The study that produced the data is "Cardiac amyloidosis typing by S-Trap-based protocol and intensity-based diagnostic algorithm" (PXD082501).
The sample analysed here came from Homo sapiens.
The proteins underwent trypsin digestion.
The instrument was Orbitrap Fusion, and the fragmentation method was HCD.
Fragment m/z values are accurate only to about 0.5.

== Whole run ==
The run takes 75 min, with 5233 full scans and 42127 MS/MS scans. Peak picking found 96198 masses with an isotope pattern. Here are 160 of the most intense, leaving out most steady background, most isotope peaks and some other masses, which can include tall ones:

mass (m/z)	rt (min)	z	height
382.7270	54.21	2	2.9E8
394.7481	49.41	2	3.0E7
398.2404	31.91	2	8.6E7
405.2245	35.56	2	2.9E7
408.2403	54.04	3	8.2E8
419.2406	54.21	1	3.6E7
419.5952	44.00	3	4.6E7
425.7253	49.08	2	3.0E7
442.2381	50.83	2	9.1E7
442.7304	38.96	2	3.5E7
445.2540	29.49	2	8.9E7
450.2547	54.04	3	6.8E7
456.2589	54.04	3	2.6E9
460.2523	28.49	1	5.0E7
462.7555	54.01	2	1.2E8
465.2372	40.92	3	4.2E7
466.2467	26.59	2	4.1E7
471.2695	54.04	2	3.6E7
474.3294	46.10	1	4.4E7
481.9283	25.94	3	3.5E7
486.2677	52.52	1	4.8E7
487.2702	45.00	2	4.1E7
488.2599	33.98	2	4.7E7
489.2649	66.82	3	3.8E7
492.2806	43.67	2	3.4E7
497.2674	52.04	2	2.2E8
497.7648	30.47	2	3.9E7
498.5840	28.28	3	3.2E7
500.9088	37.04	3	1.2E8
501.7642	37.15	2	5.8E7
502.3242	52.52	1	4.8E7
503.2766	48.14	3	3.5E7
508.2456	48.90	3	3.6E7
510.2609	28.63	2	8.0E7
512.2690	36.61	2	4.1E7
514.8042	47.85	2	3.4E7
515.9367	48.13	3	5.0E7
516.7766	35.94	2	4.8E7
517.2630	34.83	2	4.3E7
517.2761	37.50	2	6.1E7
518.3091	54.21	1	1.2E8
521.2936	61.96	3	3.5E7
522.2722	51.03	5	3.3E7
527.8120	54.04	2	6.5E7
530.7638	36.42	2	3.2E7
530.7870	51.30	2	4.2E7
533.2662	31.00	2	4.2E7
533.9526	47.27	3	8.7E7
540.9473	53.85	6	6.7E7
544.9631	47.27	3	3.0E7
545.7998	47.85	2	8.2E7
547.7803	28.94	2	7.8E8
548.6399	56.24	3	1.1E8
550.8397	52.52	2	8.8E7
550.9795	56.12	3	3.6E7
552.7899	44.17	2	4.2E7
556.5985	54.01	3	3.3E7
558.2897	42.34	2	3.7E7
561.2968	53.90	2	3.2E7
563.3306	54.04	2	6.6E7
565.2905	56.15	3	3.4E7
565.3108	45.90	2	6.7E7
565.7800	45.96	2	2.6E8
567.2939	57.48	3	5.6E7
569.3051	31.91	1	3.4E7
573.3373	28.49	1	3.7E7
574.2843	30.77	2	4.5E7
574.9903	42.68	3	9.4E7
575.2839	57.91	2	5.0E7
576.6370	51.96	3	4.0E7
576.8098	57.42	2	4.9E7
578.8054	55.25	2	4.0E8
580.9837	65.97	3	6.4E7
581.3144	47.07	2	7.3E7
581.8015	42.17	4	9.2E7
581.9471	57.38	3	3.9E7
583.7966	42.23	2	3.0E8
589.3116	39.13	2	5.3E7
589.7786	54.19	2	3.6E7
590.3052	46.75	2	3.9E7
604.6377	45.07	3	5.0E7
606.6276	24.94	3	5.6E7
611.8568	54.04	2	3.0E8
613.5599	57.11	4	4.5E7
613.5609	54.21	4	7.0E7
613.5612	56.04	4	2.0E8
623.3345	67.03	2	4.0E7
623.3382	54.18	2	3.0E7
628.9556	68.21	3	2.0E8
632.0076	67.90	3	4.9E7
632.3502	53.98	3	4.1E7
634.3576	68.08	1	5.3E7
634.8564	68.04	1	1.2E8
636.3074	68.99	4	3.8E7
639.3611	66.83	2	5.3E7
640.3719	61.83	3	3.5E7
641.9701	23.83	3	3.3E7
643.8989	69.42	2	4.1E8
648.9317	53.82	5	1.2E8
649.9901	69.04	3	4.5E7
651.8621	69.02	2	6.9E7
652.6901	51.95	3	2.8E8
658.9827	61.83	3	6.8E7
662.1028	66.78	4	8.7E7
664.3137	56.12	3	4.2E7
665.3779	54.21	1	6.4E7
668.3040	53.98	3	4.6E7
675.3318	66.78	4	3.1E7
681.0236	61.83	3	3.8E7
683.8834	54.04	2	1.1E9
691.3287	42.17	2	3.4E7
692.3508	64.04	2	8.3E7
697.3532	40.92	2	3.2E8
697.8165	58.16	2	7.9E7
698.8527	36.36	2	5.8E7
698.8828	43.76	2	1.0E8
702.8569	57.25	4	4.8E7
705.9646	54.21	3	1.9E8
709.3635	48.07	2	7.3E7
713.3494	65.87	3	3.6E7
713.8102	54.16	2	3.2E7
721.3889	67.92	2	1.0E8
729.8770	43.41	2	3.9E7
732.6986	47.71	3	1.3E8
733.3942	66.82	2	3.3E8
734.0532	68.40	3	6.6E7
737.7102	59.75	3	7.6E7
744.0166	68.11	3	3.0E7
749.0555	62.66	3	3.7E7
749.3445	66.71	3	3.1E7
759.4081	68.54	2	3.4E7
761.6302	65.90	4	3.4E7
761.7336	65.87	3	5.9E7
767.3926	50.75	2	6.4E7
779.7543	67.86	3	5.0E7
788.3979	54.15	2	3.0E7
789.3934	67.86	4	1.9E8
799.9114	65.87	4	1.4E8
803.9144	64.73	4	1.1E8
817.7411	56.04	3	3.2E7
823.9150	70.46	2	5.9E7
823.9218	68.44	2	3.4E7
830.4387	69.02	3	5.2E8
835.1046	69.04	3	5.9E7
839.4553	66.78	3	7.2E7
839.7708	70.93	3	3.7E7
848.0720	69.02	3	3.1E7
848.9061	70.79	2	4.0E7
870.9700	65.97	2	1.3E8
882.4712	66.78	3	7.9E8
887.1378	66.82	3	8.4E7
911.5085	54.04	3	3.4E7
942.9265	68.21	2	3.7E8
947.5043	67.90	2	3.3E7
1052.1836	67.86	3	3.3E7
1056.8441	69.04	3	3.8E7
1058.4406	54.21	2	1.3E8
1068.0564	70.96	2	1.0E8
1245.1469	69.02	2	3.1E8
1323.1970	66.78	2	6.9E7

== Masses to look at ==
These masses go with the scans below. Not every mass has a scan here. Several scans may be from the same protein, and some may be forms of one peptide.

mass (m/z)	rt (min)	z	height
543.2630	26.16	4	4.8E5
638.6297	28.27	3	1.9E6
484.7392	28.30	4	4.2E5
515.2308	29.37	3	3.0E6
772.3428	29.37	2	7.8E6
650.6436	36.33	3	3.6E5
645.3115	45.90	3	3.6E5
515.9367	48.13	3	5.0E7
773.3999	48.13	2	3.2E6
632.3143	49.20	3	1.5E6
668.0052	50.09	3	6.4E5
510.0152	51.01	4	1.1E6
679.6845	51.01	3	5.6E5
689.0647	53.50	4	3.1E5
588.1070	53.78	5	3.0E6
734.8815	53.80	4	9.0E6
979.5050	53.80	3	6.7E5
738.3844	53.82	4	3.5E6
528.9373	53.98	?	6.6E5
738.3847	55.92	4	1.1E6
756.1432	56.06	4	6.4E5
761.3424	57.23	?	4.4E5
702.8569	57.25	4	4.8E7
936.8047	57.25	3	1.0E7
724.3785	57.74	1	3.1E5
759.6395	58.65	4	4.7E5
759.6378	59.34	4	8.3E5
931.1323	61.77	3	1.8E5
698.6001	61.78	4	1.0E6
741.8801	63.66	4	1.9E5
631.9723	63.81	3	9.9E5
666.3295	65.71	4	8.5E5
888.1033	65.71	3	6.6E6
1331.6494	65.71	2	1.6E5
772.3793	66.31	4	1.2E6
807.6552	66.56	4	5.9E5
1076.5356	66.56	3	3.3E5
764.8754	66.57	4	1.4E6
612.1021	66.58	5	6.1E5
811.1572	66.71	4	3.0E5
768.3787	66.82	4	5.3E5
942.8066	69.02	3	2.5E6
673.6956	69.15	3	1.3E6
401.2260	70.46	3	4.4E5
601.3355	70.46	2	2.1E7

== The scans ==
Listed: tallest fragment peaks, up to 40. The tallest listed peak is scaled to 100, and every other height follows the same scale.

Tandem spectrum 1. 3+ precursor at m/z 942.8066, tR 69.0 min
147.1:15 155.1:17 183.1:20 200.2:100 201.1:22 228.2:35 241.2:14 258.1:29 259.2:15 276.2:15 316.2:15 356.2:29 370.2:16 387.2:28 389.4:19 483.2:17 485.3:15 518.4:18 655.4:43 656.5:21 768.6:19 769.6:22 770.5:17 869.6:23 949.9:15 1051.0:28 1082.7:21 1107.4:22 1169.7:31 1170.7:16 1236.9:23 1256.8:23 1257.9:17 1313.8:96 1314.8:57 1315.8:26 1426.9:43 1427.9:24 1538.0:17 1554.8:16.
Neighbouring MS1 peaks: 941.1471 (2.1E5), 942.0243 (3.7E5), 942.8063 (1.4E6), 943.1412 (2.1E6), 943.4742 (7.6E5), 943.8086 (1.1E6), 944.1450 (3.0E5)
Best hit: NLQEEISDLTEQLGSSGK(+27.99)TIHELEK (65%); else NLQEEISDLTEQLGSS(+27.99)GKTIHELEK (15%)
The peaks do not settle the modification site.
From: Myosin-7 (MYH7, P12883), if the peptide is right
Fragment annotation, taking the likeliest candidate: y1 (147.1), a2 (200.2), b2 (228.2), y2 (276.2), b3 (356.2), y3 (389.4), b4 (485.3), y4 (518.4), y5 (655.4), y5 iso1 (656.5), y6 (768.6), y7 (869.6), y17^2+ (949.9), y19^2+ (1051.0), y9 (1082.7), y20^2+ (1107.4), y10 (1169.7), y10 iso1 (1170.7), y11 (1256.8), y11 iso1 (1257.9), y12 (1313.8), y12 iso1 (1314.8), y13 (1426.9), y13 iso1 (1427.9), y14 (1554.8)

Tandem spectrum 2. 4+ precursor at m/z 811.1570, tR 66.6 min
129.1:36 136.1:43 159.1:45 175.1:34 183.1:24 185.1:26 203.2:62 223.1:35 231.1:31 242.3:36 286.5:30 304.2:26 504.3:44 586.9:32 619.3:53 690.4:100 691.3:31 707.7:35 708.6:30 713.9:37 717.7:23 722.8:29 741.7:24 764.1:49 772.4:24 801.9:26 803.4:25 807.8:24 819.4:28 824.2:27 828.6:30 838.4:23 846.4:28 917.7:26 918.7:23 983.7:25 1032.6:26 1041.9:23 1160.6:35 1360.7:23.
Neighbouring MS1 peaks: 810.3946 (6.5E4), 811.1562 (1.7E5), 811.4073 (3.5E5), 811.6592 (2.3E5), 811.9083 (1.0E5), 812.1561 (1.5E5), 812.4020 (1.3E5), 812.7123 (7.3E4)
Best hit: MVSLLQEK(+14.02)NDLQLQVQAEQDNLADAEER (55%); else MVSLLQEKND(+14.02)LQLQVQAEQDNLADAEER (15%); else MVSLLQE(+14.02)KNDLQLQVQAEQDNLADAEER (5%)
The peaks do not settle the modification site.
From: Myosin-7 (MYH7, P12883), if the peptide is right
Fragment annotation, taking the likeliest candidate: y1 (175.1), a2 (203.2), b2 (231.1), y2 (304.2), y4 (504.3), b10^2+ (586.9), y5 (619.3), y6 (690.4), y6 iso1 (691.3), b12^2+ (707.7), b13^2+ (764.1), y7 (803.4), b14-H2O^2+ or b14-NH3^2+ (819.4), y9 (1032.6), b18^2+ (1041.9), y10 (1160.6), y12 (1360.7)

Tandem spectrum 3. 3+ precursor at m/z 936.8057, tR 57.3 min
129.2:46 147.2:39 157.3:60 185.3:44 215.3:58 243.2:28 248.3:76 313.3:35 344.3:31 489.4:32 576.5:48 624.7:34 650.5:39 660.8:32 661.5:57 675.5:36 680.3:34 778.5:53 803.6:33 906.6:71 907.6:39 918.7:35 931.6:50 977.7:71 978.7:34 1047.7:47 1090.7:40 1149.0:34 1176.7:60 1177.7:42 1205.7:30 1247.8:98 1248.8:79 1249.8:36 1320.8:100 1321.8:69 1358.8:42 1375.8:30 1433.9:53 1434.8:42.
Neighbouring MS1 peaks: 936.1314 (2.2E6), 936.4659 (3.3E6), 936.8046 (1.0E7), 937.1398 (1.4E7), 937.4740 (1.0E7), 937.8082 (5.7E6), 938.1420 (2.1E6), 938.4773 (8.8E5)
Best hit: ALQEAHQQALDDLQAEEDKVNTLTK (99%)
From: Myosin-7 (MYH7, P12883)
Fragment annotation: y1-H2O (129.2), y1 (147.2), a2 (157.3), b2 (185.3), y2 (248.3), b3 (313.3), b9^2+ (489.4), y5 (576.5), y11^2+ (624.7), b6 (650.5), b12^2+ (660.8), y6 (675.5), b7 (778.5), y7 (803.6), b8 (906.6), b8 iso1 (907.6), y8 (918.7), b9 (977.7), b9 iso1 (978.7), y9 (1047.7), b10 (1090.7), y20^2+ (1149.0), y10 (1176.7), y10 iso1 (1177.7), b11 (1205.7), y11 (1247.8), b12 (1320.8), b12 iso1 (1321.8), y12 (1375.8), b13 (1433.9), b13 iso1 (1434.8)

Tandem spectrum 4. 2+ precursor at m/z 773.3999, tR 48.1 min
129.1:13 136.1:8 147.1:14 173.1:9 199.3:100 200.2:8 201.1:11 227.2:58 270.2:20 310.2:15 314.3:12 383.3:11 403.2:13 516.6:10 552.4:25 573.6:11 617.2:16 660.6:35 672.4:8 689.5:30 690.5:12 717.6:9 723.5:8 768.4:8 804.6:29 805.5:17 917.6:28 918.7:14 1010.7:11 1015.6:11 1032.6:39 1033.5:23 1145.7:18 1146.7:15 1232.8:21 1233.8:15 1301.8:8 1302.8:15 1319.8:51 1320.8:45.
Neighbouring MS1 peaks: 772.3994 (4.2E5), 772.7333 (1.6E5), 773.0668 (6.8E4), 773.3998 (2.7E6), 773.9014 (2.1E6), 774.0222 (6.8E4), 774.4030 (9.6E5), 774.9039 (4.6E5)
Best hit: LLSSLDIDHNQYK (99%)
From: Myosin-7 (MYH7, P12883) (or a close relative)
Fragment annotation: y1-H2O (129.1), imm Y (136.1), y1 (147.1), a2 (199.3), b2 (227.2), y2 (310.2), b3 (314.3), b4-H2O (383.3), y4 (552.4), y9^2+ (573.6), y10^2+ (617.2), y11^2+ (660.6), y5-NH3 (672.4), y5 (689.5), y5 iso1 (690.5), y6 (804.6), y6 iso1 (805.5), y7 (917.6), y7 iso1 (918.7), y8-NH3 (1015.6), y8 (1032.6), y8 iso1 (1033.5), y9 (1145.7), y9 iso1 (1146.7), y10 (1232.8), y10 iso1 (1233.8), y11-H2O (1301.8), y11-NH3 (1302.8), y11 (1319.8), y11 iso1 (1320.8)

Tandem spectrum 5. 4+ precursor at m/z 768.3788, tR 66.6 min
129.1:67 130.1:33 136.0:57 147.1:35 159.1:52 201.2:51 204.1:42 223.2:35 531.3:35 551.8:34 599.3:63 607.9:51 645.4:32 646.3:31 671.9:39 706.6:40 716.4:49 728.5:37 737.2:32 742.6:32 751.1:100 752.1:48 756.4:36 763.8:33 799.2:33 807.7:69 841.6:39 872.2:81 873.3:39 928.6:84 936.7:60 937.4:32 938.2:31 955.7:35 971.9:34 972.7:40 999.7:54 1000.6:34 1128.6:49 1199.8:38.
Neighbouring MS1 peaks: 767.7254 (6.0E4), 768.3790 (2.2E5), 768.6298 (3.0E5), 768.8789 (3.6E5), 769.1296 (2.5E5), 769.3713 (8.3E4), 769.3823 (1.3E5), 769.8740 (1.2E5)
Best hit: KQLEAEK(+14.02)MELQSALEEAEASLEHEEGK (50%); else K(+14.02)QLEAEKMELQSALEEAEASLEHEEGK (25%); else KQLE(+14.02)AEKMELQSALEEAEASLEHEEGK (5%); else KQLEAE(+14.02)KMELQSALEEAEASLEHEEGK (5%)
The peaks do not settle the modification site.
From: Myosin-7 (MYH7, P12883)
Fragment annotation, taking the likeliest candidate: y1 (147.1), y2 (204.1), b9^2+ (551.8), y5 (599.3), b10^2+ (607.9), y6 (728.5), b13^2+ (751.1), b14^2+ (807.7), y7 or b7 (841.6), b15^2+ (872.2), y8 (928.6), b16^2+ (936.7), b8 (972.7), y9 (999.7), y9 iso1 (1000.6), y10 (1128.6), y11 (1199.8)

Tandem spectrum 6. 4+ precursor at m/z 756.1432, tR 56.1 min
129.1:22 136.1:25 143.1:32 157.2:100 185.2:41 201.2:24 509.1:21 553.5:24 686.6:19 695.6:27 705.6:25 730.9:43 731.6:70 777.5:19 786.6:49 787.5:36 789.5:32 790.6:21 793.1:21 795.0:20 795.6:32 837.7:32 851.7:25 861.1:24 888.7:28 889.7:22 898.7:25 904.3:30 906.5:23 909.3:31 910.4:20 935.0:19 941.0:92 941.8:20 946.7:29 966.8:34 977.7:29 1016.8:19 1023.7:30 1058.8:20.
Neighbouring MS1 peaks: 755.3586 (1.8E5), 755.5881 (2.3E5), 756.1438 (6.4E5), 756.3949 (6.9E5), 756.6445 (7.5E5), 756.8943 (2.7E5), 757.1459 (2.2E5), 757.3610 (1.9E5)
Relative to scan 3, this peptide measures about 213.15 Da heavier. Recurring here: that scan's b2, b8 and b9. Shifted by that mass, divided by the ion's charge: scan 3's y5 to 789.5 (y7 here), y6 to 888.7 (y8 here), y7 to 1016.8 (y9 here), y11^2+ to 730.9 (y13^2+ here).
Best hit: ALQEAHQQALDDLQAEEDKVNTLTK(+14.02)AK (75%)
From: Myosin-7 (MYH7, P12883), if the peptide is right
Fragment annotation: y1-H2O (129.1), a2 (157.2), b2 (185.2), y2-NH3 (201.2), y9^2+ (509.1), y12^2+ (695.6), y13^2+ (730.9), y7 (789.5), y14^2+ (795.0), y15^2+ (851.7), y23^3+ (861.1), y8 (888.7), y24^3+ (904.3), b8 (906.5), y16^2+ (909.3), y17^2+ (966.8), b9 (977.7), y9 (1016.8), y19^2+ or b19-H2O^2+ (1058.8)

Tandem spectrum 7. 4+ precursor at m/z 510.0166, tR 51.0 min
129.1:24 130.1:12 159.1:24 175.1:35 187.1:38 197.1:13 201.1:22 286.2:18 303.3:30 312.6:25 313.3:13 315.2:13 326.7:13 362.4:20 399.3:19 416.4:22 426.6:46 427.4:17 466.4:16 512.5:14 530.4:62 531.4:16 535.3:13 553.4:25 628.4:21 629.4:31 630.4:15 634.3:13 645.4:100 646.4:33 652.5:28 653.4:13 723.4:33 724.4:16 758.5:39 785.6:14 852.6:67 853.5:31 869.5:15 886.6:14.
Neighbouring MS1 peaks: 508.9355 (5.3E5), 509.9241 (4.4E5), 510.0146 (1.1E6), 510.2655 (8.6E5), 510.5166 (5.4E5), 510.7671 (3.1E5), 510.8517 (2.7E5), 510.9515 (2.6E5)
Best hit: KHAD(+14.02)SVAELGEQIDNLQR (50%); else K(+14.02)HADSVAELGEQIDNLQR (25%)
The peaks do not settle the modification site.
From: Myosin-7 (MYH7, P12883) (or a close relative), if the peptide is right
Fragment annotation, taking the likeliest candidate: y1 (175.1), y2-NH3 (286.2), y2 (303.3), b6^2+ (326.7), b7^2+ (362.4), y3-NH3 (399.3), y3 (416.4), b4 (466.4), y4 (530.4), y4 iso1 (531.4), b5 (553.4), y5-NH3 (628.4), b6-H2O (634.3), y5 (645.4), y5 iso1 (646.4), b6 (652.5), b6 iso1 (653.4), b7 (723.4), b7 iso1 (724.4), y6 (758.5), b8 (852.6), b8 iso1 (853.5), y7-NH3 (869.5), y7 (886.6)

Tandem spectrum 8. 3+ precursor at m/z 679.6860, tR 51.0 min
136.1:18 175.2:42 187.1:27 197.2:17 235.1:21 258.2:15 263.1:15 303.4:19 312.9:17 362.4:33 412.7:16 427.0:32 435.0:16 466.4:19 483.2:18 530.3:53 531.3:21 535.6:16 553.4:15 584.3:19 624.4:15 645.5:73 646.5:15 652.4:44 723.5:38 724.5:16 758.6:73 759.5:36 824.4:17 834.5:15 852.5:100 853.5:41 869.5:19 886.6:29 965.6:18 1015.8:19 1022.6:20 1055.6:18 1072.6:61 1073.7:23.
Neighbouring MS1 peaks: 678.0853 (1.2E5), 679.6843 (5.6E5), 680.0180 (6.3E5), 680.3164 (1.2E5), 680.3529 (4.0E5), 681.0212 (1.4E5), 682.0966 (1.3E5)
Best hit: K(+14.02)HADSVAELGEQIDNLQR (80%); else KHAD(+14.02)SVAELGEQIDNLQR (5%)
The peaks do not settle the modification site.
From: Myosin-7 (MYH7, P12883) (or a close relative)
Fragment annotation, taking the likeliest candidate: y1 (175.2), y2 (303.4), b7^2+ (362.4), b8^2+ (427.0), b4 (466.4), b9^2+ (483.2), y4 (530.3), y4 iso1 (531.3), b5 (553.4), y5 (645.5), y5 iso1 (646.5), b6 (652.4), b7 (723.5), b7 iso1 (724.5), y6 (758.6), y6 iso1 (759.5), b8-H2O (834.5), b8 (852.5), b8 iso1 (853.5), y7-NH3 (869.5), y7 (886.6), b9 (965.6), b10 (1022.6), y9-NH3 (1055.6), y9 (1072.6), y9 iso1 (1073.7)

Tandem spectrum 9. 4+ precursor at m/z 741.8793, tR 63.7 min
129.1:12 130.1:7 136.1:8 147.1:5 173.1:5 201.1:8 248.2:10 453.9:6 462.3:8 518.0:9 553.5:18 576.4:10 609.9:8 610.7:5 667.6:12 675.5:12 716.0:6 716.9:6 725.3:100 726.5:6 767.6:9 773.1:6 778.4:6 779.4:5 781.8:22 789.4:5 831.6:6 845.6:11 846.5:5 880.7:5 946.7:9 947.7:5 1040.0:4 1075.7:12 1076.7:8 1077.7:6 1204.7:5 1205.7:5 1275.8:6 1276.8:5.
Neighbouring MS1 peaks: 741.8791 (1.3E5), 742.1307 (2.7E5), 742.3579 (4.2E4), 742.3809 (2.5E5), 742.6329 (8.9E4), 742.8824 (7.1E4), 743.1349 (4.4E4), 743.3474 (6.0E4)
Compared with scan 3, the neutral mass is about 156.09 Da heavier. Recurring here: scan 3's y1, y2, y5 and y6.
Best hit: KALQEAHQQALDDLQAEEDK(+27.99)VNTLTK (90%)
From: Myosin-7 (MYH7, P12883)
Fragment annotation: y1-H2O (129.1), y1 (147.1), y2 (248.2), b8^2+ (453.9), y4 (462.3), b9^2+ (518.0), b10^2+ or b5-NH3 (553.5), y5 (576.4), b11^2+ (609.9), b12^2+ (667.6), y6 (675.5), b13-H2O^2+ (716.0), b13^2+ (725.3), b7 (778.4), b14^2+ (781.8), y7 (831.6), b15^2+ (845.6), y8 (946.7), y8 iso1 (947.7), y9 (1075.7), y9 iso1 (1076.7), y10 (1204.7), y11 (1275.8), y11 iso1 (1276.8)

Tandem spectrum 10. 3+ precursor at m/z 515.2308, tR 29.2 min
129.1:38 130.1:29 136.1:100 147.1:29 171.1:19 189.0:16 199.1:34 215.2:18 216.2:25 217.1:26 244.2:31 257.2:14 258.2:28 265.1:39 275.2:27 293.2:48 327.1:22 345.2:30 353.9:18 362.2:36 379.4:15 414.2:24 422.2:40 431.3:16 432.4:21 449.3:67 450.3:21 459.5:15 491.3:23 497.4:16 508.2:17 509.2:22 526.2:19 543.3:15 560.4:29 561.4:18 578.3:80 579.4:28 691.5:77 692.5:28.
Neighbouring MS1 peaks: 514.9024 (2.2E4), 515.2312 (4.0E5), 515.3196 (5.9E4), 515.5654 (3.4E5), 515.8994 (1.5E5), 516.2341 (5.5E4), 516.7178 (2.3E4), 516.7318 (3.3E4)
Best hit: YEESQSELESSQK (99%)
From: Myosin-7 (MYH7, P12883) (or a close relative)
Fragment annotation: y1-H2O (129.1), imm Y (136.1), y1 (147.1), y2-H2O (257.2), a2 (265.1), y2 (275.2), b2 (293.2), y3-NH3 (345.2), b6-H2O^2+ (353.9), y3 (362.2), b3 (422.2), y4 (449.3), y4 iso1 (450.3), b4-H2O (491.3), b4 (509.2), y5 (578.3), y5 iso1 (579.4)

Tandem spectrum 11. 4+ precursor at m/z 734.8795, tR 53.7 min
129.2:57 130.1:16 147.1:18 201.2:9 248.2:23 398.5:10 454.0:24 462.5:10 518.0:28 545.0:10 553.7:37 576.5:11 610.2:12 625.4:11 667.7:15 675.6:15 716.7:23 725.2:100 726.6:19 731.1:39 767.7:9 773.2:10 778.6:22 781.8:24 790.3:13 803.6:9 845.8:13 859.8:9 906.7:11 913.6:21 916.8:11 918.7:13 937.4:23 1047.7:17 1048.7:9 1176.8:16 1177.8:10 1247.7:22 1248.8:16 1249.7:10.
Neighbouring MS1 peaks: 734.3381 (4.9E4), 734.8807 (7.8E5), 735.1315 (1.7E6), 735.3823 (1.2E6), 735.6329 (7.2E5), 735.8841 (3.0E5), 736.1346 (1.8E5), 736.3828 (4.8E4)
Against scan 9, the neutral mass is about 28.00 Da lighter. The peaks in common include that scan's b13^2+, b14^2+, b15^2+, y1, y2, y4, y5 and y6. Moved by the same mass: that scan's y7 to 803.6, y8 to 918.7, y9 to 1047.7, y10 to 1176.8, y11 to 1247.7.
Best hit: KALQEAHQQALDDLQAEEDKVNTLTK (99%)
From: Myosin-7 (MYH7, P12883)
Fragment annotation: y1-H2O (129.2), y1 (147.1), y2 (248.2), b8^2+ (454.0), y4 (462.5), b9^2+ (518.0), b10^2+ (553.7), y5 (576.5), b11^2+ (610.2), b12^2+ (667.7), y6 (675.6), b13^2+ (725.2), b7 (778.6), b14^2+ (781.8), y7 (803.6), b15^2+ (845.8), b23^3+ or y15^2+ (859.8), b8 (906.7), y16^2+ (916.8), y8 (918.7), y9 (1047.7), y9 iso1 (1048.7), y10 (1176.8), y10 iso1 (1177.8), y11 (1247.7)

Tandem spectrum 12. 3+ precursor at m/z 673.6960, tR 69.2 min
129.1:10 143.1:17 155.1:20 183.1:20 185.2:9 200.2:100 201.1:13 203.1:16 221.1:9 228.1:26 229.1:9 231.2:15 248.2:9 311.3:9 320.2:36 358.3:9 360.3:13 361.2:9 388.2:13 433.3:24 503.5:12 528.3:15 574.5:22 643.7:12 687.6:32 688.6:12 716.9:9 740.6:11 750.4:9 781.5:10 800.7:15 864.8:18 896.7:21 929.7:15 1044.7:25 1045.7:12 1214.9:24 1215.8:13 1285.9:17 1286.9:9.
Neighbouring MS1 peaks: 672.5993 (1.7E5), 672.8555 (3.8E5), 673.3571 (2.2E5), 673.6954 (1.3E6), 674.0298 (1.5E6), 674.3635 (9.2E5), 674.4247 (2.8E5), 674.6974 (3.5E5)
Best hit: NLTEEM(+15.99)AGLDEIIAK(+14.02)LTK (90%)
From: Myosin-7 (MYH7, P12883) (or a close relative)
Fragment annotation: y1-H2O (129.1), a2 (200.2), b2 (228.1), y2-NH3 (231.2), y2 (248.2), b3-H2O (311.3), y4 (503.5), y5 (574.5), y12^2+ (643.7), y6 (687.6), y6 iso1 (688.6), y13^2+ (716.9), y14^2+ (781.5), y7 (800.7), y16^2+ (896.7), y8 (929.7), y9 (1044.7), y9 iso1 (1045.7), y11 (1214.9), y11 iso1 (1215.8), y12 (1285.9), y12 iso1 (1286.9)

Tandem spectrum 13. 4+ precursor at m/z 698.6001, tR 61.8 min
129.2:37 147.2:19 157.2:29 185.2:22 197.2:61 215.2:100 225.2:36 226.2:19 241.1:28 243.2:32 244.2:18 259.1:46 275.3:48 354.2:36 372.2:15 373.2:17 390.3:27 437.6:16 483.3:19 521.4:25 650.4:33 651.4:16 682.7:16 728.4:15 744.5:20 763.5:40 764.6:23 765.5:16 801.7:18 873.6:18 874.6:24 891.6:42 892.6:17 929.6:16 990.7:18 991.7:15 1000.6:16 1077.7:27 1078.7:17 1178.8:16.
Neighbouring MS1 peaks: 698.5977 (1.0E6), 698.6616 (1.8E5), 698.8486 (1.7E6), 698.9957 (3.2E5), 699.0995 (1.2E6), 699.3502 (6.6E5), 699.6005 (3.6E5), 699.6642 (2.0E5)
Best hit: ELEEISERLEEAGGATSVQIEMN(+0.98)KK (95%)
From: Myosin-7 (MYH7, P12883) (or a close relative)
Fragment annotation: y1-H2O (129.2), y1 (147.2), a2 (215.2), b2-H2O (225.2), b2 (243.2), y2 (275.3), b3-H2O (354.2), b3 (372.2), y3 (390.3), b4-H2O (483.3), y4 (521.4), y5 (650.4), y5 iso1 (651.4), y13^2+ (682.7), y6 (763.5), y6 iso1 (764.6), y7-H2O (873.6), y7-NH3 (874.6), y7 (891.6), y7 iso1 (892.6), y8 (990.7), y9 (1077.7), y9 iso1 (1078.7), y10 (1178.8)

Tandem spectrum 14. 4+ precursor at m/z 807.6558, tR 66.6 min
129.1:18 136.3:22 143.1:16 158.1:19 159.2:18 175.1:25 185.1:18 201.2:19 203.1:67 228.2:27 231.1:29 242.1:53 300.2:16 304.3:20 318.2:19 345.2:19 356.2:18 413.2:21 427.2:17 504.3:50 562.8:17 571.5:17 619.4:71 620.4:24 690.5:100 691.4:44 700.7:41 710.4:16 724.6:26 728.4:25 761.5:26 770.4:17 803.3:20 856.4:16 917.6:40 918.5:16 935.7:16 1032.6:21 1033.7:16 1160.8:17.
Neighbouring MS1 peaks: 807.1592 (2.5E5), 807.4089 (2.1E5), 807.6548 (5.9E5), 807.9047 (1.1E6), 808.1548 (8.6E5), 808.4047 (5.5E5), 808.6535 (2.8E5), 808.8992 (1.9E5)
Best hit: MVSLLQEKNDLQLQVQAEQDNLADAEER (90%)
From: Myosin-7 (MYH7, P12883)
Fragment annotation: y1-NH3 (158.1), y1 (175.1), a2 (203.1), b2 (231.1), b3-H2O (300.2), y2 (304.3), b3 (318.2), b4-H2O (413.2), y4 (504.3), y5 (619.4), y5 iso1 (620.4), y6 (690.5), y6 iso1 (691.4), b12^2+ (700.7), y8 (917.6), y8 iso1 (918.5), y9 (1032.6), y9 iso1 (1033.7), y10 (1160.8)

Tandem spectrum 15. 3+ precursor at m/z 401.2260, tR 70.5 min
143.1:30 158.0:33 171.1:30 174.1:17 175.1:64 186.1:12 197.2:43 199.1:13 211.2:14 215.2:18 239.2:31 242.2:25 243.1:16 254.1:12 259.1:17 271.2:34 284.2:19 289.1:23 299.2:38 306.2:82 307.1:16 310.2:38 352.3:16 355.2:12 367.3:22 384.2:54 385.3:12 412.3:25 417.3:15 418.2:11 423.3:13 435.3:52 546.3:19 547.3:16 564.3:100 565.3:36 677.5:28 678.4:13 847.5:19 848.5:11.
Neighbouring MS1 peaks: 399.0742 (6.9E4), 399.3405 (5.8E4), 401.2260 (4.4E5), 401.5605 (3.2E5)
Best hit: AGLLGLLEEMR (99%)
From: Myosin-7 (MYH7, P12883) (or a close relative)
Fragment annotation: y1 (175.1), b3 (242.2), y2 (306.2), b4 (355.2), b8^2+ (384.2), b5 (412.3), y3-H2O (417.3), y3 (435.3), y4-H2O (546.3), y4 (564.3), y4 iso1 (565.3), y5 (677.5), y5 iso1 (678.4), y7 (847.5), y7 iso1 (848.5)

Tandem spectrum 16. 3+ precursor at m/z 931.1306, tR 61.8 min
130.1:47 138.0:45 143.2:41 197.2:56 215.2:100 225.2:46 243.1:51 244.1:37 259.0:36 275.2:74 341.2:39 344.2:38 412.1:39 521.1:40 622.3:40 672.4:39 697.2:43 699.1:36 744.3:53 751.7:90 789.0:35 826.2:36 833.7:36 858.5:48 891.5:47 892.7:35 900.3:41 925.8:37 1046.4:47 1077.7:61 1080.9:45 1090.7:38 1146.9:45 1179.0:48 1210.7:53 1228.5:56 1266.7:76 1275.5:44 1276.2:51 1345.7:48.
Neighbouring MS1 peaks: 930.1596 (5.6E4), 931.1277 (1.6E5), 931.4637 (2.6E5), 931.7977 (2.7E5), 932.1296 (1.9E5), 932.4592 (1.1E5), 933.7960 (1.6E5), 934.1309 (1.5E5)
The same neutral mass as scan 13, at another charge and at about the same time. The peaks in common include that scan's b2, y2, y4, y7 and y9.
Best hit: ELEEISERLEEAGGATSVQIEMN(+0.98)KK (80%)
From: Myosin-7 (MYH7, P12883) (or a close relative), if the peptide is right
Fragment annotation: a2 (215.2), b2-H2O (225.2), b2 (243.1), y2 (275.2), a3 (344.2), y4 (521.1), y7 (891.5), y19^2+ (1046.4), y9 (1077.7), y22^2+ (1210.7), b10 (1228.5), y23^2+ (1275.5)

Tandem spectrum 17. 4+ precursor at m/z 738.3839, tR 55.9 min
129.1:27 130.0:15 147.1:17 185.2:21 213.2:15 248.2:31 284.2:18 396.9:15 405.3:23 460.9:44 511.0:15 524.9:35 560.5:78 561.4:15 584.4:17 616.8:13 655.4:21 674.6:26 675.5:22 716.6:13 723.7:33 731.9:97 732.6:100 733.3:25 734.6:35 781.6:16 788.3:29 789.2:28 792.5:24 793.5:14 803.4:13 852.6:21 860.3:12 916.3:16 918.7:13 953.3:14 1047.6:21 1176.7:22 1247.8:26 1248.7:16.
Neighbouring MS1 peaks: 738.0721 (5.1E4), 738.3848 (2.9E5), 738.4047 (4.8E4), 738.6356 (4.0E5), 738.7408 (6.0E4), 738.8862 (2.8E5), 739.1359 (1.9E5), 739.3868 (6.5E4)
Best hit: K(+14.02)ALQEAHQQALDDLQAEEDKVNTLTK (45%); else KALQE(+14.02)AHQQALDDLQAEEDKVNTLTK (25%)
The peaks do not settle the modification site.
From: Myosin-7 (MYH7, P12883), if the peptide is right
Fragment annotation, taking the likeliest candidate: y1-H2O (129.1), y1 (147.1), y2 (248.2), b7^2+ (396.9), b8^2+ (460.9), b9^2+ (524.9), b10^2+ (560.5), b5 (584.4), b11^2+ (616.8), b6 (655.4), b12^2+ (674.6), y6 (675.5), b13^2+ (731.9), b14^2+ (788.3), b7 (792.5), b7 iso1 (793.5), y7 (803.4), b15^2+ (852.6), y15^2+ (860.3), y8 (918.7), y9 (1047.6), y10 (1176.7), y11 (1247.8)

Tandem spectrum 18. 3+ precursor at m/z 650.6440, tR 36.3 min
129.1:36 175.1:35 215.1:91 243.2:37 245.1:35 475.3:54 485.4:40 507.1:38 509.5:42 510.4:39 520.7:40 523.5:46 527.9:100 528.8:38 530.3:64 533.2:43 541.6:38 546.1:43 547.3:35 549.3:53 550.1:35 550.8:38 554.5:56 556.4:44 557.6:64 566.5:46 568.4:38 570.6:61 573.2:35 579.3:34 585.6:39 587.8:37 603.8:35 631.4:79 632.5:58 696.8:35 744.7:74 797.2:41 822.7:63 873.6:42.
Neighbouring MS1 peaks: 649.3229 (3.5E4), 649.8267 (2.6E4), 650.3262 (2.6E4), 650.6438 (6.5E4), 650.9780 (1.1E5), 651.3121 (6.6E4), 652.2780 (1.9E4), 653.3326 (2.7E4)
Best hit: LEDEEEM(+15.99)NAELTAK(+27.99)KR (25%); else LEDEEEM(+15.99)NAELTAKK(+27.99)R (15%)
The peaks do not settle the modification site.
From: Myosin-7 (MYH7, P12883) (or a close relative), if the peptide is right
Fragment annotation, taking the likeliest candidate: y1 (175.1), a2 (215.1), b2 (243.2), y4 (530.3), y5 (631.4), y6 (744.7), y13^2+ (797.2), y7 (873.6)

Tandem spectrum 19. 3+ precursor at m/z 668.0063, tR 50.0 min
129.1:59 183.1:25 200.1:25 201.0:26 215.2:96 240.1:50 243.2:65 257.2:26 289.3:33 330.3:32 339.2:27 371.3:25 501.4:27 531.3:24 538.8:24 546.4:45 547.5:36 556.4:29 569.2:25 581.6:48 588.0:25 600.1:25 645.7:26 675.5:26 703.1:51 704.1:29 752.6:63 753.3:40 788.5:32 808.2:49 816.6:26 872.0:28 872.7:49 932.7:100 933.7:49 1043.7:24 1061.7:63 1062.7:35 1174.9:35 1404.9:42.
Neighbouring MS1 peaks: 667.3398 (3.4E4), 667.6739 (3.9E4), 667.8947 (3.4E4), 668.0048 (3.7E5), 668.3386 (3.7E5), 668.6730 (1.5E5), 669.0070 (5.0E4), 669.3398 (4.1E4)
Best hit: LEQQVDDLEGSLEQEK(+14.02)K (85%)
From: Myosin-7 (MYH7, P12883) (or a close relative)
Fragment annotation: y1-H2O (129.1), a2 (215.2), b2 (243.2), y2 (289.3), b3 (371.3), y9^2+ (531.3), y14-H2O^3+ (538.8), y4 (546.4), y10^2+ (588.0), y11^2+ (645.7), y5 (675.5), y12^2+ (703.1), y13^2+ (752.6), y6 (788.5), y14^2+ (816.6), y8 (932.7), y8 iso1 (933.7), y9-H2O (1043.7), y9 (1061.7), y9 iso1 (1062.7), y10 (1174.9), y12 (1404.9)

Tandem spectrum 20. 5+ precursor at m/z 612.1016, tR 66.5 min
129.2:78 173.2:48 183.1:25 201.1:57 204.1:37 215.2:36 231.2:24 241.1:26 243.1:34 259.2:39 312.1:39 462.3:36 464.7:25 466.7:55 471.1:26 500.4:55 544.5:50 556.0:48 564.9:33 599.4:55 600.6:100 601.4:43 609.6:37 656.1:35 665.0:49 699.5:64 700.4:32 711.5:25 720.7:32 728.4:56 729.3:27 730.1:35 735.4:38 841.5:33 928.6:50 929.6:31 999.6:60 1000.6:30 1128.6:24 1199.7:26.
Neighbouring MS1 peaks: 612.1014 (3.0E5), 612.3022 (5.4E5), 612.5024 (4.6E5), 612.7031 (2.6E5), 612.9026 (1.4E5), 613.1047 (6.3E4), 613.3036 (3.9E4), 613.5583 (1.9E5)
Best hit: KQLEAEKMELQSALEEAEASLEHEEGK (99%)
From: Myosin-7 (MYH7, P12883)
Fragment annotation: y1-H2O or b2^2+ (129.2), y2 (204.1), b4-H2O^2+ (241.1), y4 (462.3), y8^2+ (464.7), y9^2+ (500.4), b9^2+ (544.5), y10^2+ (564.9), y5 (599.4), b11^2+ or y12^2+ (665.0), b6 (699.5), b6 iso1 (700.4), y6-NH3 (711.5), y6 (728.4), y7 (841.5), y8 (928.6), y9 (999.6), y9 iso1 (1000.6), y10 (1128.6), y11 (1199.7)

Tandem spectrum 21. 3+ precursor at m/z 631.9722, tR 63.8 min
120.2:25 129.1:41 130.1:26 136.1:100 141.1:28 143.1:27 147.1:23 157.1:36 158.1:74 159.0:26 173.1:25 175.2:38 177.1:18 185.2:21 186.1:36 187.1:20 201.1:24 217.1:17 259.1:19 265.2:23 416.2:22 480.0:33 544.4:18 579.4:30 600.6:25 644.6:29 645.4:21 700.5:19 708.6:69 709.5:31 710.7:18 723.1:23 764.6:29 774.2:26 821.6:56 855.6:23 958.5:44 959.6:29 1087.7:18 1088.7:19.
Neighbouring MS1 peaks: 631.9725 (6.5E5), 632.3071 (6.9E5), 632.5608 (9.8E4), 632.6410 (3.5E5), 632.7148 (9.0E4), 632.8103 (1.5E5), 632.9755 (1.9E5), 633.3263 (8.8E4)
Best hit: NAYEESLEHLETFK(+27.99)R (55%); else NAYEESLEHLET(+27.99)FKR (30%)
The peaks do not settle the modification site.
From: Myosin-7 (MYH7, P12883) (or a close relative)
Fragment annotation, taking the likeliest candidate: imm F (120.2), imm Y (136.1), y1-H2O (157.1), a2 (158.1), y1 (175.2), b2 (186.1), y7^2+ (480.0), y8^2+ (544.4), y4 (579.4), y10^2+ (644.6), y12-H2O^2+ (764.6), y6 (821.6), y7 (958.5), y7 iso1 (959.6), y8 (1087.7)

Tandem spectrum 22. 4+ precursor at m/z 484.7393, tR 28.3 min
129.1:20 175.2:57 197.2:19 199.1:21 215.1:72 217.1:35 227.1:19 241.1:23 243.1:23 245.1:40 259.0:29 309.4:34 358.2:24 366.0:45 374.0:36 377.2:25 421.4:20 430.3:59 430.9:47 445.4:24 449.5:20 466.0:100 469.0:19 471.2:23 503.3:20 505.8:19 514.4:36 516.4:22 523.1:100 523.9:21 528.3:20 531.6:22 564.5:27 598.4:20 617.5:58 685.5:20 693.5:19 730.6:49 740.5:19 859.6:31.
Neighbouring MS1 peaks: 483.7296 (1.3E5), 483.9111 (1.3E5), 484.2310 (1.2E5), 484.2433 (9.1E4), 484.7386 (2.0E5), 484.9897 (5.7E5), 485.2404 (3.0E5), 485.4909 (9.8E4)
Best hit: LEDEEEM(+15.99)NAELTAK(+14.02)KR (45%); else LEDEEEM(+15.99)NAELTAKK(+14.02)R (45%)
The peaks do not settle the modification site.
From: Myosin-7 (MYH7, P12883) (or a close relative)
Fragment annotation, taking the likeliest candidate: y1 (175.2), a2 (215.1), b2 (243.1), y4^2+ (259.0), y5^2+ (309.4), b3 (358.2), y6^2+ (366.0), y7^2+ (430.3), y3 (445.4), y8^2+ (466.0), y4 (516.4), y9^2+ (523.1), y5 (617.5), y6 (730.6), y7 (859.6)

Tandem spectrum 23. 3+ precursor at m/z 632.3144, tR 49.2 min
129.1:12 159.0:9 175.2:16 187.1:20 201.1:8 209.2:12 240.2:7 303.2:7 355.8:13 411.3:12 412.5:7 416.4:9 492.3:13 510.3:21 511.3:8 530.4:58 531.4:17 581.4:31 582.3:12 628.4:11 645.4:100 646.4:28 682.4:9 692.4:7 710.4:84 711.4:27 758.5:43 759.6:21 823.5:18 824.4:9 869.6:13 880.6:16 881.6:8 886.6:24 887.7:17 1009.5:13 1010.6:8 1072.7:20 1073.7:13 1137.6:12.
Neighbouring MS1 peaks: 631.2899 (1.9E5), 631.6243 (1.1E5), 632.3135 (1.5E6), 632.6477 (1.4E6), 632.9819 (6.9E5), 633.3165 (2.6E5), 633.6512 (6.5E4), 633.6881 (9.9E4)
Best hit: HADSVAELGEQIDNLQR (99%)
From: Myosin-7 (MYH7, P12883) (or a close relative)
Fragment annotation: y1 (175.2), b2 (209.2), y2 (303.2), b7^2+ (355.8), b4 (411.3), y3 (416.4), b5-H2O (492.3), b5 (510.3), b5 iso1 (511.3), y4 (530.4), y4 iso1 (531.4), b6 (581.4), b6 iso1 (582.3), y5-NH3 (628.4), y5 (645.4), y5 iso1 (646.4), a7 (682.4), b7-H2O (692.4), b7 (710.4), b7 iso1 (711.4), y6 (758.5), y6 iso1 (759.6), b8 (823.5), b8 iso1 (824.4), y7-NH3 (869.6), b9 (880.6), b9 iso1 (881.6), y7 (886.6), y7 iso1 (887.7), b10 (1009.5), b10 iso1 (1010.6), y9 (1072.7), y9 iso1 (1073.7), b11 (1137.6)

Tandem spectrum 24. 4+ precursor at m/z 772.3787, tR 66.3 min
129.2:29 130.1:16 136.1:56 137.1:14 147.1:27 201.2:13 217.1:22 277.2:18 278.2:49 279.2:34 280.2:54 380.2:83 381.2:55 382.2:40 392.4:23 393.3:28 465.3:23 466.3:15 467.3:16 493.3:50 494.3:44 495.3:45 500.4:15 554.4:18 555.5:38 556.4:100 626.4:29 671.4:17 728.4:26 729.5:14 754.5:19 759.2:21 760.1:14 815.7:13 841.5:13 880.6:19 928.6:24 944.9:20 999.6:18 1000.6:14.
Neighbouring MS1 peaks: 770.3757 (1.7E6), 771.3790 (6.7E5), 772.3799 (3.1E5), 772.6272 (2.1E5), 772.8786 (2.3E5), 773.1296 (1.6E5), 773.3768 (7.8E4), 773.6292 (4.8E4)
Best hit: KQLEAEK(+14.02)M(+15.99)ELQSALEEAEASLEHEEGK (15%); else K(+14.02)QLEAEKM(+15.99)ELQSALEEAEASLEHEEGK (15%)
The peaks do not settle the modification site.
From: Myosin-7 (MYH7, P12883), if the peptide is right
Fragment annotation, taking the likeliest candidate: y1-H2O or b2^2+ (129.2), y1 (147.1), y6 (728.4), b13^2+ (759.2), b14^2+ (815.7), y7 or b7 (841.5), y8 (928.6), b16^2+ (944.9), y9 (999.6), y9 iso1 (1000.6)

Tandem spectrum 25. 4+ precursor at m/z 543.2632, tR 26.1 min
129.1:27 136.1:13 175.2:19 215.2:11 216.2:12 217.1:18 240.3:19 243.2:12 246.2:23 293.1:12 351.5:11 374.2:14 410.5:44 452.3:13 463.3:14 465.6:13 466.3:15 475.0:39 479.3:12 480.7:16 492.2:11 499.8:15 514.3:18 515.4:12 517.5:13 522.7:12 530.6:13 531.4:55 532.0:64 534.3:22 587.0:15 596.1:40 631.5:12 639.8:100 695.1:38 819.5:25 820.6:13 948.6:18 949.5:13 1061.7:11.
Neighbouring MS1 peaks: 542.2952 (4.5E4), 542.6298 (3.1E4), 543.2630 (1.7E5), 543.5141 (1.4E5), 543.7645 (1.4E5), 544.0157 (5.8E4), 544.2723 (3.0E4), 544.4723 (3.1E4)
Best hit: QKYEESQSELESSQK(+14.02)EAR (75%); else QKYEESQSELESSQKE(+14.02)AR (10%)
The peaks do not settle the modification site.
From: Myosin-7 (MYH7, P12883) (or a close relative)
Fragment annotation, taking the likeliest candidate: b2^2+ (129.1), imm Y (136.1), y1 (175.2), b2-NH3 (240.3), y2 (246.2), y7^2+ (410.5), y8^2+ (475.0), y4 (517.5), y9^2+ (531.4), y10-H2O^2+ (587.0), y10^2+ (596.1), y11^2+ (639.8), y7 (819.5), y7 iso1 (820.6), y8 (948.6), y8 iso1 (949.5), y9 (1061.7)

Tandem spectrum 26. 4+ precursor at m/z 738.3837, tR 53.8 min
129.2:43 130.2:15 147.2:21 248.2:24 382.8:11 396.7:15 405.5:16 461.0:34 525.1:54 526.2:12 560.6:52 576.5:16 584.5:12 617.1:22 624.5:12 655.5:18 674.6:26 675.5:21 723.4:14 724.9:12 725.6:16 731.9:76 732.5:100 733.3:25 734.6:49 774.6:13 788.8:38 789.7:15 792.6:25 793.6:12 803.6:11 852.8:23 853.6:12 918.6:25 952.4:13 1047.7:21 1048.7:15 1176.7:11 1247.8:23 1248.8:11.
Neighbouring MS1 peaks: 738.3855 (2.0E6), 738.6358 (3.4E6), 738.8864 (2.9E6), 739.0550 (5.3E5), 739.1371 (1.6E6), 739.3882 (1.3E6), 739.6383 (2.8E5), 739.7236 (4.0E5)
Best hit: K(+14.02)ALQEAHQQALDDLQAEEDKVNTLTK (45%); else KALQE(+14.02)AHQQALDDLQAEEDKVNTLTK (40%)
The peaks do not settle the modification site.
From: Myosin-7 (MYH7, P12883)
Fragment annotation, taking the likeliest candidate: y1-H2O (129.2), y1 (147.2), y2 (248.2), b7^2+ (396.7), b8^2+ (461.0), b9^2+ (525.1), b10^2+ (560.6), y5 (576.5), b5 (584.5), b11^2+ (617.1), y11^2+ (624.5), b6 (655.5), b12^2+ (674.6), y6 (675.5), b13^2+ (731.9), b7-H2O (774.6), b14^2+ (788.8), b7 (792.6), b7 iso1 (793.6), y7 (803.6), b15^2+ (852.8), y8 (918.6), y17^2+ or b17^2+ (952.4), y9 (1047.7), y10 (1176.7), y11 (1247.8)

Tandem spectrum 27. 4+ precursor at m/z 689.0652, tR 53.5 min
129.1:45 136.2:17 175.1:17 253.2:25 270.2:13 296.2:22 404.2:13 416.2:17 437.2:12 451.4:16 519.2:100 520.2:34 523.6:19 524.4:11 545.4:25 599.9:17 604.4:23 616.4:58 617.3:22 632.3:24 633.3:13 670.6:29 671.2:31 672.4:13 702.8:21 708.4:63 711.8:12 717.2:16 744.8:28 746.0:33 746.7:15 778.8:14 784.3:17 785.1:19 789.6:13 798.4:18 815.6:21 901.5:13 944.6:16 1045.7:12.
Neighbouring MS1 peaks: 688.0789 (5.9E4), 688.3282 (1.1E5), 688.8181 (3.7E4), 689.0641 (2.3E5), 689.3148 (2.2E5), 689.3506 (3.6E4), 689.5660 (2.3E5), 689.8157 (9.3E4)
Best hit: HDC(+47.98)DLLREQYEEETEAKAELQR (90%)
From: Myosin-7 (MYH7, P12883) (or a close relative)
Fragment annotation: imm Y (136.2), y1 (175.1), b2 (253.2), b3 (404.2), y3 (416.2), b7^2+ (451.4), b4 (519.2), b4 iso1 (520.2), y9^2+ (523.6), y4 (545.4), b14^3+ or a5 (604.4), y5 (616.4), y5 iso1 (617.3), b5 (632.3), y17^3+ (708.4), y12^2+ or b11-H2O^2+ (717.2), y18^3+ (746.0), y19^3+ (784.3), y13-H2O^2+ (789.6), y13^2+ (798.4), y7 (815.6), b7 (901.5), y8 (944.6), y9 (1045.7)

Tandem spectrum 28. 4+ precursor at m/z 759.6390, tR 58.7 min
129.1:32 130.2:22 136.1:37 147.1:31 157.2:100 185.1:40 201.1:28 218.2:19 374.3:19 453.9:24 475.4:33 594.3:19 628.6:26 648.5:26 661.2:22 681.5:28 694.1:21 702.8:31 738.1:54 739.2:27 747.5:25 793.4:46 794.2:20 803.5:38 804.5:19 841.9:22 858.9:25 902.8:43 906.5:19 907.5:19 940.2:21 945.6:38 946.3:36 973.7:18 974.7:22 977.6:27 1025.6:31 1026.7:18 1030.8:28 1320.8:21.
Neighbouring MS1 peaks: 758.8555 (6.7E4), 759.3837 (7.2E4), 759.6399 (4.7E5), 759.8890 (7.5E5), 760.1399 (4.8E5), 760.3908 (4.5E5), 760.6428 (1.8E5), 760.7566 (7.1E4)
Against scan 3, the neutral mass is about 227.13 Da heavier. Shared peaks include that scan's b2, b8, b9, b12, b12^2+ and y1. Moved by the same mass, divided by the ion's charge: that scan's y2 to 475.4 (y4 here), y5 to 803.5 (y7 here), y6 to 902.8 (y8 here), y7 to 1030.8 (y9 here), y11^2+ to 738.1 (y13^2+ here).
Best hit: ALQEAHQQALDDLQAEEDKVNTLTK(+27.99)AK (85%)
From: Myosin-7 (MYH7, P12883)
Fragment annotation: y1-H2O (129.1), y1 (147.1), a2 (157.2), b2 (185.1), y2-NH3 (201.1), y2 (218.2), y3 (374.3), b8^2+ (453.9), y4 (475.4), b12^2+ (661.2), y12^2+ (702.8), y13^2+ (738.1), y7 (803.5), y7 iso1 (804.5), y22^3+ (841.9), y15^2+ (858.9), y8 (902.8), b8 (906.5), y17^2+ (973.7), b9 (977.6), y9 (1030.8), b12 (1320.8)

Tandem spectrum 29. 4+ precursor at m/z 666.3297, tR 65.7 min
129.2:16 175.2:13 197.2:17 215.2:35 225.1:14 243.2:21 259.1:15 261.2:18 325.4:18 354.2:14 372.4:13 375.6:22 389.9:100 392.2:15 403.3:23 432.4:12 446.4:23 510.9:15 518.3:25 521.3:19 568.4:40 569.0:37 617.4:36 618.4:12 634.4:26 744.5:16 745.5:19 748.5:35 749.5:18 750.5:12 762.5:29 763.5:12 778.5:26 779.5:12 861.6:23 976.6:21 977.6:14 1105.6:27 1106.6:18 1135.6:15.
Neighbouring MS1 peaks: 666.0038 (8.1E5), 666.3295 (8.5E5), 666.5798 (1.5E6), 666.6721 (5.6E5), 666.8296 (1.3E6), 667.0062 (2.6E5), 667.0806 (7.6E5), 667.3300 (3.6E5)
Against scan 13, this peptide measures about 129.08 Da lighter. Recurring here: scan 13's b2. Moved by the same mass: that scan's y3 to 261.2 (y2 here), y4 to 392.2 (y3 here), y5 to 521.3 (y4 here), y6 to 634.4 (y5 here), y7 to 762.5 (y6 here).
Best hit: ELEEISERLEEAGGATSVQIEMNK (90%)
From: Myosin-7 (MYH7, P12883) (or a close relative)
Fragment annotation: y1-H2O (129.2), a2 (215.2), b2-H2O (225.1), b2 (243.2), y2 (261.2), b3-H2O (354.2), y3 (392.2), y4 (521.3), y5-NH3 or y12^2+ (617.4), y5 (634.4), y6-H2O (744.5), y6-NH3 (745.5), y6 (762.5), y6 iso1 (763.5), y7 (861.6)

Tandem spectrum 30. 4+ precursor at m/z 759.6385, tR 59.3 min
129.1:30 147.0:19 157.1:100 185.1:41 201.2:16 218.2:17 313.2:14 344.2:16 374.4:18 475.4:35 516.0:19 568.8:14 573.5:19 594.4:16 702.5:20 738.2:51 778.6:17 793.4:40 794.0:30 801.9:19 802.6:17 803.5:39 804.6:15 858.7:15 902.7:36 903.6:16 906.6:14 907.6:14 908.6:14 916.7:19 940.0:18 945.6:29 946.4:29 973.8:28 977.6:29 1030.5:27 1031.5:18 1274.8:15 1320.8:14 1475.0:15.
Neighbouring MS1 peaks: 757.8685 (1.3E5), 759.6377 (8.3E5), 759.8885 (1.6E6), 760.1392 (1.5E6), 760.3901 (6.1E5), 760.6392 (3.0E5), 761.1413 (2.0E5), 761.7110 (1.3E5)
The same precursor as scan 28. Shared peaks include that scan's y3, y4, y7, y8, y12^2+, y13^2+, y15^2+ and y17^2+.
Best hit: ALQEAHQQALDDLQAEEDKVNTLTK(+27.99)AK (85%)
From: Myosin-7 (MYH7, P12883)
Fragment annotation: y1-H2O (129.1), y1 (147.0), a2 (157.1), b2 (185.1), y2-NH3 (201.2), y2 (218.2), b3 (313.2), y3 (374.4), y4 (475.4), y9^2+ (516.0), y10^2+ (573.5), y12^2+ (702.5), y13^2+ (738.2), b7 (778.6), y14^2+ (801.9), y7 (803.5), y7 iso1 (804.6), y15^2+ (858.7), y8 (902.7), y8 iso1 (903.6), b8 (906.6), y24^3+ (908.6), b17^2+ (946.4), y17^2+ (973.8), b9 (977.6), y18^2+ or y9 (1030.5), y11 (1274.8), b12 (1320.8), y13 (1475.0)

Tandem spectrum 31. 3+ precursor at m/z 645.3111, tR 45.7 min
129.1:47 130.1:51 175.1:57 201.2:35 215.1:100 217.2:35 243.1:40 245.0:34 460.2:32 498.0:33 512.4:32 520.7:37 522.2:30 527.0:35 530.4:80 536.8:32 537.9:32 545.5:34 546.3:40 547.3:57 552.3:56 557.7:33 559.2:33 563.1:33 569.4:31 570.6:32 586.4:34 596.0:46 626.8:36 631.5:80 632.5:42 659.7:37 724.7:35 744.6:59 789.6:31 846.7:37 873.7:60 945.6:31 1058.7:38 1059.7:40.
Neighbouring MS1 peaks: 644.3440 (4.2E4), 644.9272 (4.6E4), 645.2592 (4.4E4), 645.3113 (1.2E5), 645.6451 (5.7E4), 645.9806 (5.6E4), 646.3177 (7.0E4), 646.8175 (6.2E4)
Best hit: LEDEEEMNAELTAK(+27.99)KR (55%); else LEDEEEMNAELTAKK(+27.99)R (35%)
The peaks do not settle the modification site.
From: Myosin-7 (MYH7, P12883) (or a close relative)
Fragment annotation, taking the likeliest candidate: y1 (175.1), a2 (215.1), b2 (243.1), y4-H2O (512.4), y4 (530.4), y5 (631.5), y5 iso1 (632.5), y12^2+ (724.7), y6 (744.6), y14^2+ (846.7), y7 (873.7), y9 (1058.7)

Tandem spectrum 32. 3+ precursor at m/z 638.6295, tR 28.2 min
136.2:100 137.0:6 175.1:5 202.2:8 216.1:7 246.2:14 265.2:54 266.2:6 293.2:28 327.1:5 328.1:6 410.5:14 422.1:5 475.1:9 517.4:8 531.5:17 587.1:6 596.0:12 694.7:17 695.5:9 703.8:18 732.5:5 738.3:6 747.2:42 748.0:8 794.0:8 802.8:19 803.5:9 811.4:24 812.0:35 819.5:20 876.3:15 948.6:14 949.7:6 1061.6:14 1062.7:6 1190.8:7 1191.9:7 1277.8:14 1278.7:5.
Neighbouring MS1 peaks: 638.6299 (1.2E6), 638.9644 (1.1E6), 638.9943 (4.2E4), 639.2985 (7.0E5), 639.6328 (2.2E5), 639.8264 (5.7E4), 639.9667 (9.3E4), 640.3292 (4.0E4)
Relative to scan 10, this peptide measures about 370.20 Da heavier. Recurring here: that scan's b2 and b3. Moved by the same mass: that scan's y1 to 517.4 (y4 here), y3 to 732.5 (y6 here), y4 to 819.5 (y7 here), y5 to 948.6 (y8 here).
Best hit: YEESQSELESSQK(+14.02)EAR (80%); else YEESQSELESSQKE(+14.02)AR (10%)
The peaks do not settle the modification site.
From: Myosin-7 (MYH7, P12883) (or a close relative)
Fragment annotation, taking the likeliest candidate: imm Y (136.2), y1 (175.1), y2 (246.2), a2 (265.2), b2 (293.2), y7^2+ (410.5), b3 (422.1), y8^2+ (475.1), y4 (517.4), y9^2+ (531.5), y10-H2O^2+ (587.1), y10^2+ (596.0), y12-H2O^2+ (694.7), y12^2+ (703.8), y6 (732.5), y13^2+ (747.2), y14-H2O^2+ (802.8), y14^2+ (811.4), y7 (819.5), y15^2+ (876.3), y8 (948.6), y8 iso1 (949.7), y9 (1061.6), y9 iso1 (1062.7), y10 (1190.8), y10 iso1 (1191.9), y11 (1277.8), y11 iso1 (1278.7)

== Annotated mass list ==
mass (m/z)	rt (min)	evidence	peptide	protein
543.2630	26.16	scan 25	QKYEESQSELESSQK(+14.02)EAR (site uncertain)	MYH7 (or a close relative)
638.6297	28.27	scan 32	YEESQSELESSQK(+14.02)EAR (site uncertain)	MYH7 (or a close relative)
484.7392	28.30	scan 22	LEDEEEM(+15.99)NAELTAK(+14.02)KR (site uncertain)	MYH7 (or a close relative)
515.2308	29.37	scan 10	YEESQSELESSQK	MYH7 (or a close relative)
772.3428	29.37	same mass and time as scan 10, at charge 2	YEESQSELESSQK	MYH7 (or a close relative)
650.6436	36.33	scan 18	LEDEEEM(+15.99)NAELTAK(+27.99)KR (only a guess)	MYH7 (or a close relative), if the peptide is right
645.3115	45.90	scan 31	LEDEEEMNAELTAK(+27.99)KR (site uncertain)	MYH7 (or a close relative)
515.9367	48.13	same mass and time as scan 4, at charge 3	LLSSLDIDHNQYK	MYH7 (or a close relative)
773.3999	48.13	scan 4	LLSSLDIDHNQYK	MYH7 (or a close relative)
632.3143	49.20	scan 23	HADSVAELGEQIDNLQR	MYH7 (or a close relative)
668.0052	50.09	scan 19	LEQQVDDLEGSLEQEK(+14.02)K	MYH7 (or a close relative)
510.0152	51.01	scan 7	KHAD(+14.02)SVAELGEQIDNLQR (uncertain)	MYH7 (or a close relative), if the peptide is right
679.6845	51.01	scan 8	K(+14.02)HADSVAELGEQIDNLQR (site uncertain)	MYH7 (or a close relative)
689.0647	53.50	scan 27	HDC(+47.98)DLLREQYEEETEAKAELQR	MYH7 (or a close relative)
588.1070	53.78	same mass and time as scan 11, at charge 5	KALQEAHQQALDDLQAEEDKVNTLTK	MYH7
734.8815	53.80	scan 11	KALQEAHQQALDDLQAEEDKVNTLTK	MYH7
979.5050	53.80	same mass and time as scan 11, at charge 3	KALQEAHQQALDDLQAEEDKVNTLTK	MYH7
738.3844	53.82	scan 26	K(+14.02)ALQEAHQQALDDLQAEEDKVNTLTK (site uncertain)	MYH7
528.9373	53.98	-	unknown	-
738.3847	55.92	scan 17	K(+14.02)ALQEAHQQALDDLQAEEDKVNTLTK (only a guess)	MYH7, if the peptide is right
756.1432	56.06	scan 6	ALQEAHQQALDDLQAEEDKVNTLTK(+14.02)AK (uncertain)	MYH7, if the peptide is right
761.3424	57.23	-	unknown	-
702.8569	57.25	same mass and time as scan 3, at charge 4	ALQEAHQQALDDLQAEEDKVNTLTK	MYH7
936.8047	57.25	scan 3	ALQEAHQQALDDLQAEEDKVNTLTK	MYH7
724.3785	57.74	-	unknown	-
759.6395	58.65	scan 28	ALQEAHQQALDDLQAEEDKVNTLTK(+27.99)AK	MYH7
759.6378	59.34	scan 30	ALQEAHQQALDDLQAEEDKVNTLTK(+27.99)AK	MYH7
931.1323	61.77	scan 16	ELEEISERLEEAGGATSVQIEMN(+0.98)KK (uncertain)	MYH7 (or a close relative), if the peptide is right
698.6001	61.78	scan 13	ELEEISERLEEAGGATSVQIEMN(+0.98)KK	MYH7 (or a close relative)
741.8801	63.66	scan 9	KALQEAHQQALDDLQAEEDK(+27.99)VNTLTK	MYH7
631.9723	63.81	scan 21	NAYEESLEHLETFK(+27.99)R (site uncertain)	MYH7 (or a close relative)
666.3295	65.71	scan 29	ELEEISERLEEAGGATSVQIEMNK	MYH7 (or a close relative)
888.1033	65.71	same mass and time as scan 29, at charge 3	ELEEISERLEEAGGATSVQIEMNK	MYH7 (or a close relative)
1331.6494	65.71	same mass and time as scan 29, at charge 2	ELEEISERLEEAGGATSVQIEMNK	MYH7 (or a close relative)
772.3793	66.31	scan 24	KQLEAEK(+14.02)M(+15.99)ELQSALEEAEASLEHEEGK (only a guess)	MYH7, if the peptide is right
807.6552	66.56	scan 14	MVSLLQEKNDLQLQVQAEQDNLADAEER	MYH7
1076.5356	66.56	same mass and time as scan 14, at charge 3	MVSLLQEKNDLQLQVQAEQDNLADAEER	MYH7
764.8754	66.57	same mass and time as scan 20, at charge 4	KQLEAEKMELQSALEEAEASLEHEEGK	MYH7
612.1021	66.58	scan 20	KQLEAEKMELQSALEEAEASLEHEEGK	MYH7
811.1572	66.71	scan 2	MVSLLQEK(+14.02)NDLQLQVQAEQDNLADAEER (uncertain)	MYH7, if the peptide is right
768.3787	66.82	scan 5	KQLEAEK(+14.02)MELQSALEEAEASLEHEEGK (site uncertain)	MYH7
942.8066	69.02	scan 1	NLQEEISDLTEQLGSSGK(+27.99)TIHELEK (uncertain)	MYH7, if the peptide is right
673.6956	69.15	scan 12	NLTEEM(+15.99)AGLDEIIAK(+14.02)LTK	MYH7 (or a close relative)
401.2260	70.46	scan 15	AGLLGLLEEMR	MYH7 (or a close relative)
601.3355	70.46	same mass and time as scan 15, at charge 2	AGLLGLLEEMR	MYH7 (or a close relative)

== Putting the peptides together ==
- Scans 3, 4, 5, 8, 9, 10, 11, 12, 13, 14, 15, 19, 20, 21, 22, 23, 25, 26, 27, 28, 29, 30, 31 and 32: 19 peptides of Myosin-7 (MYH7, P12883). These scans cover residues 745-757, 767-777, 877-904, 926-941, 977-994, 997-1024, 1027-1043, 1142-1166, 1195-1212, 1338-1359, 1458-1475, 1486-1500 and 1531-1557 of its 1935 residues. 14 of the peptides could also come from a close relative. Scans 1, 2, 6, 7, 16, 17, 18 and 24 may belong here too.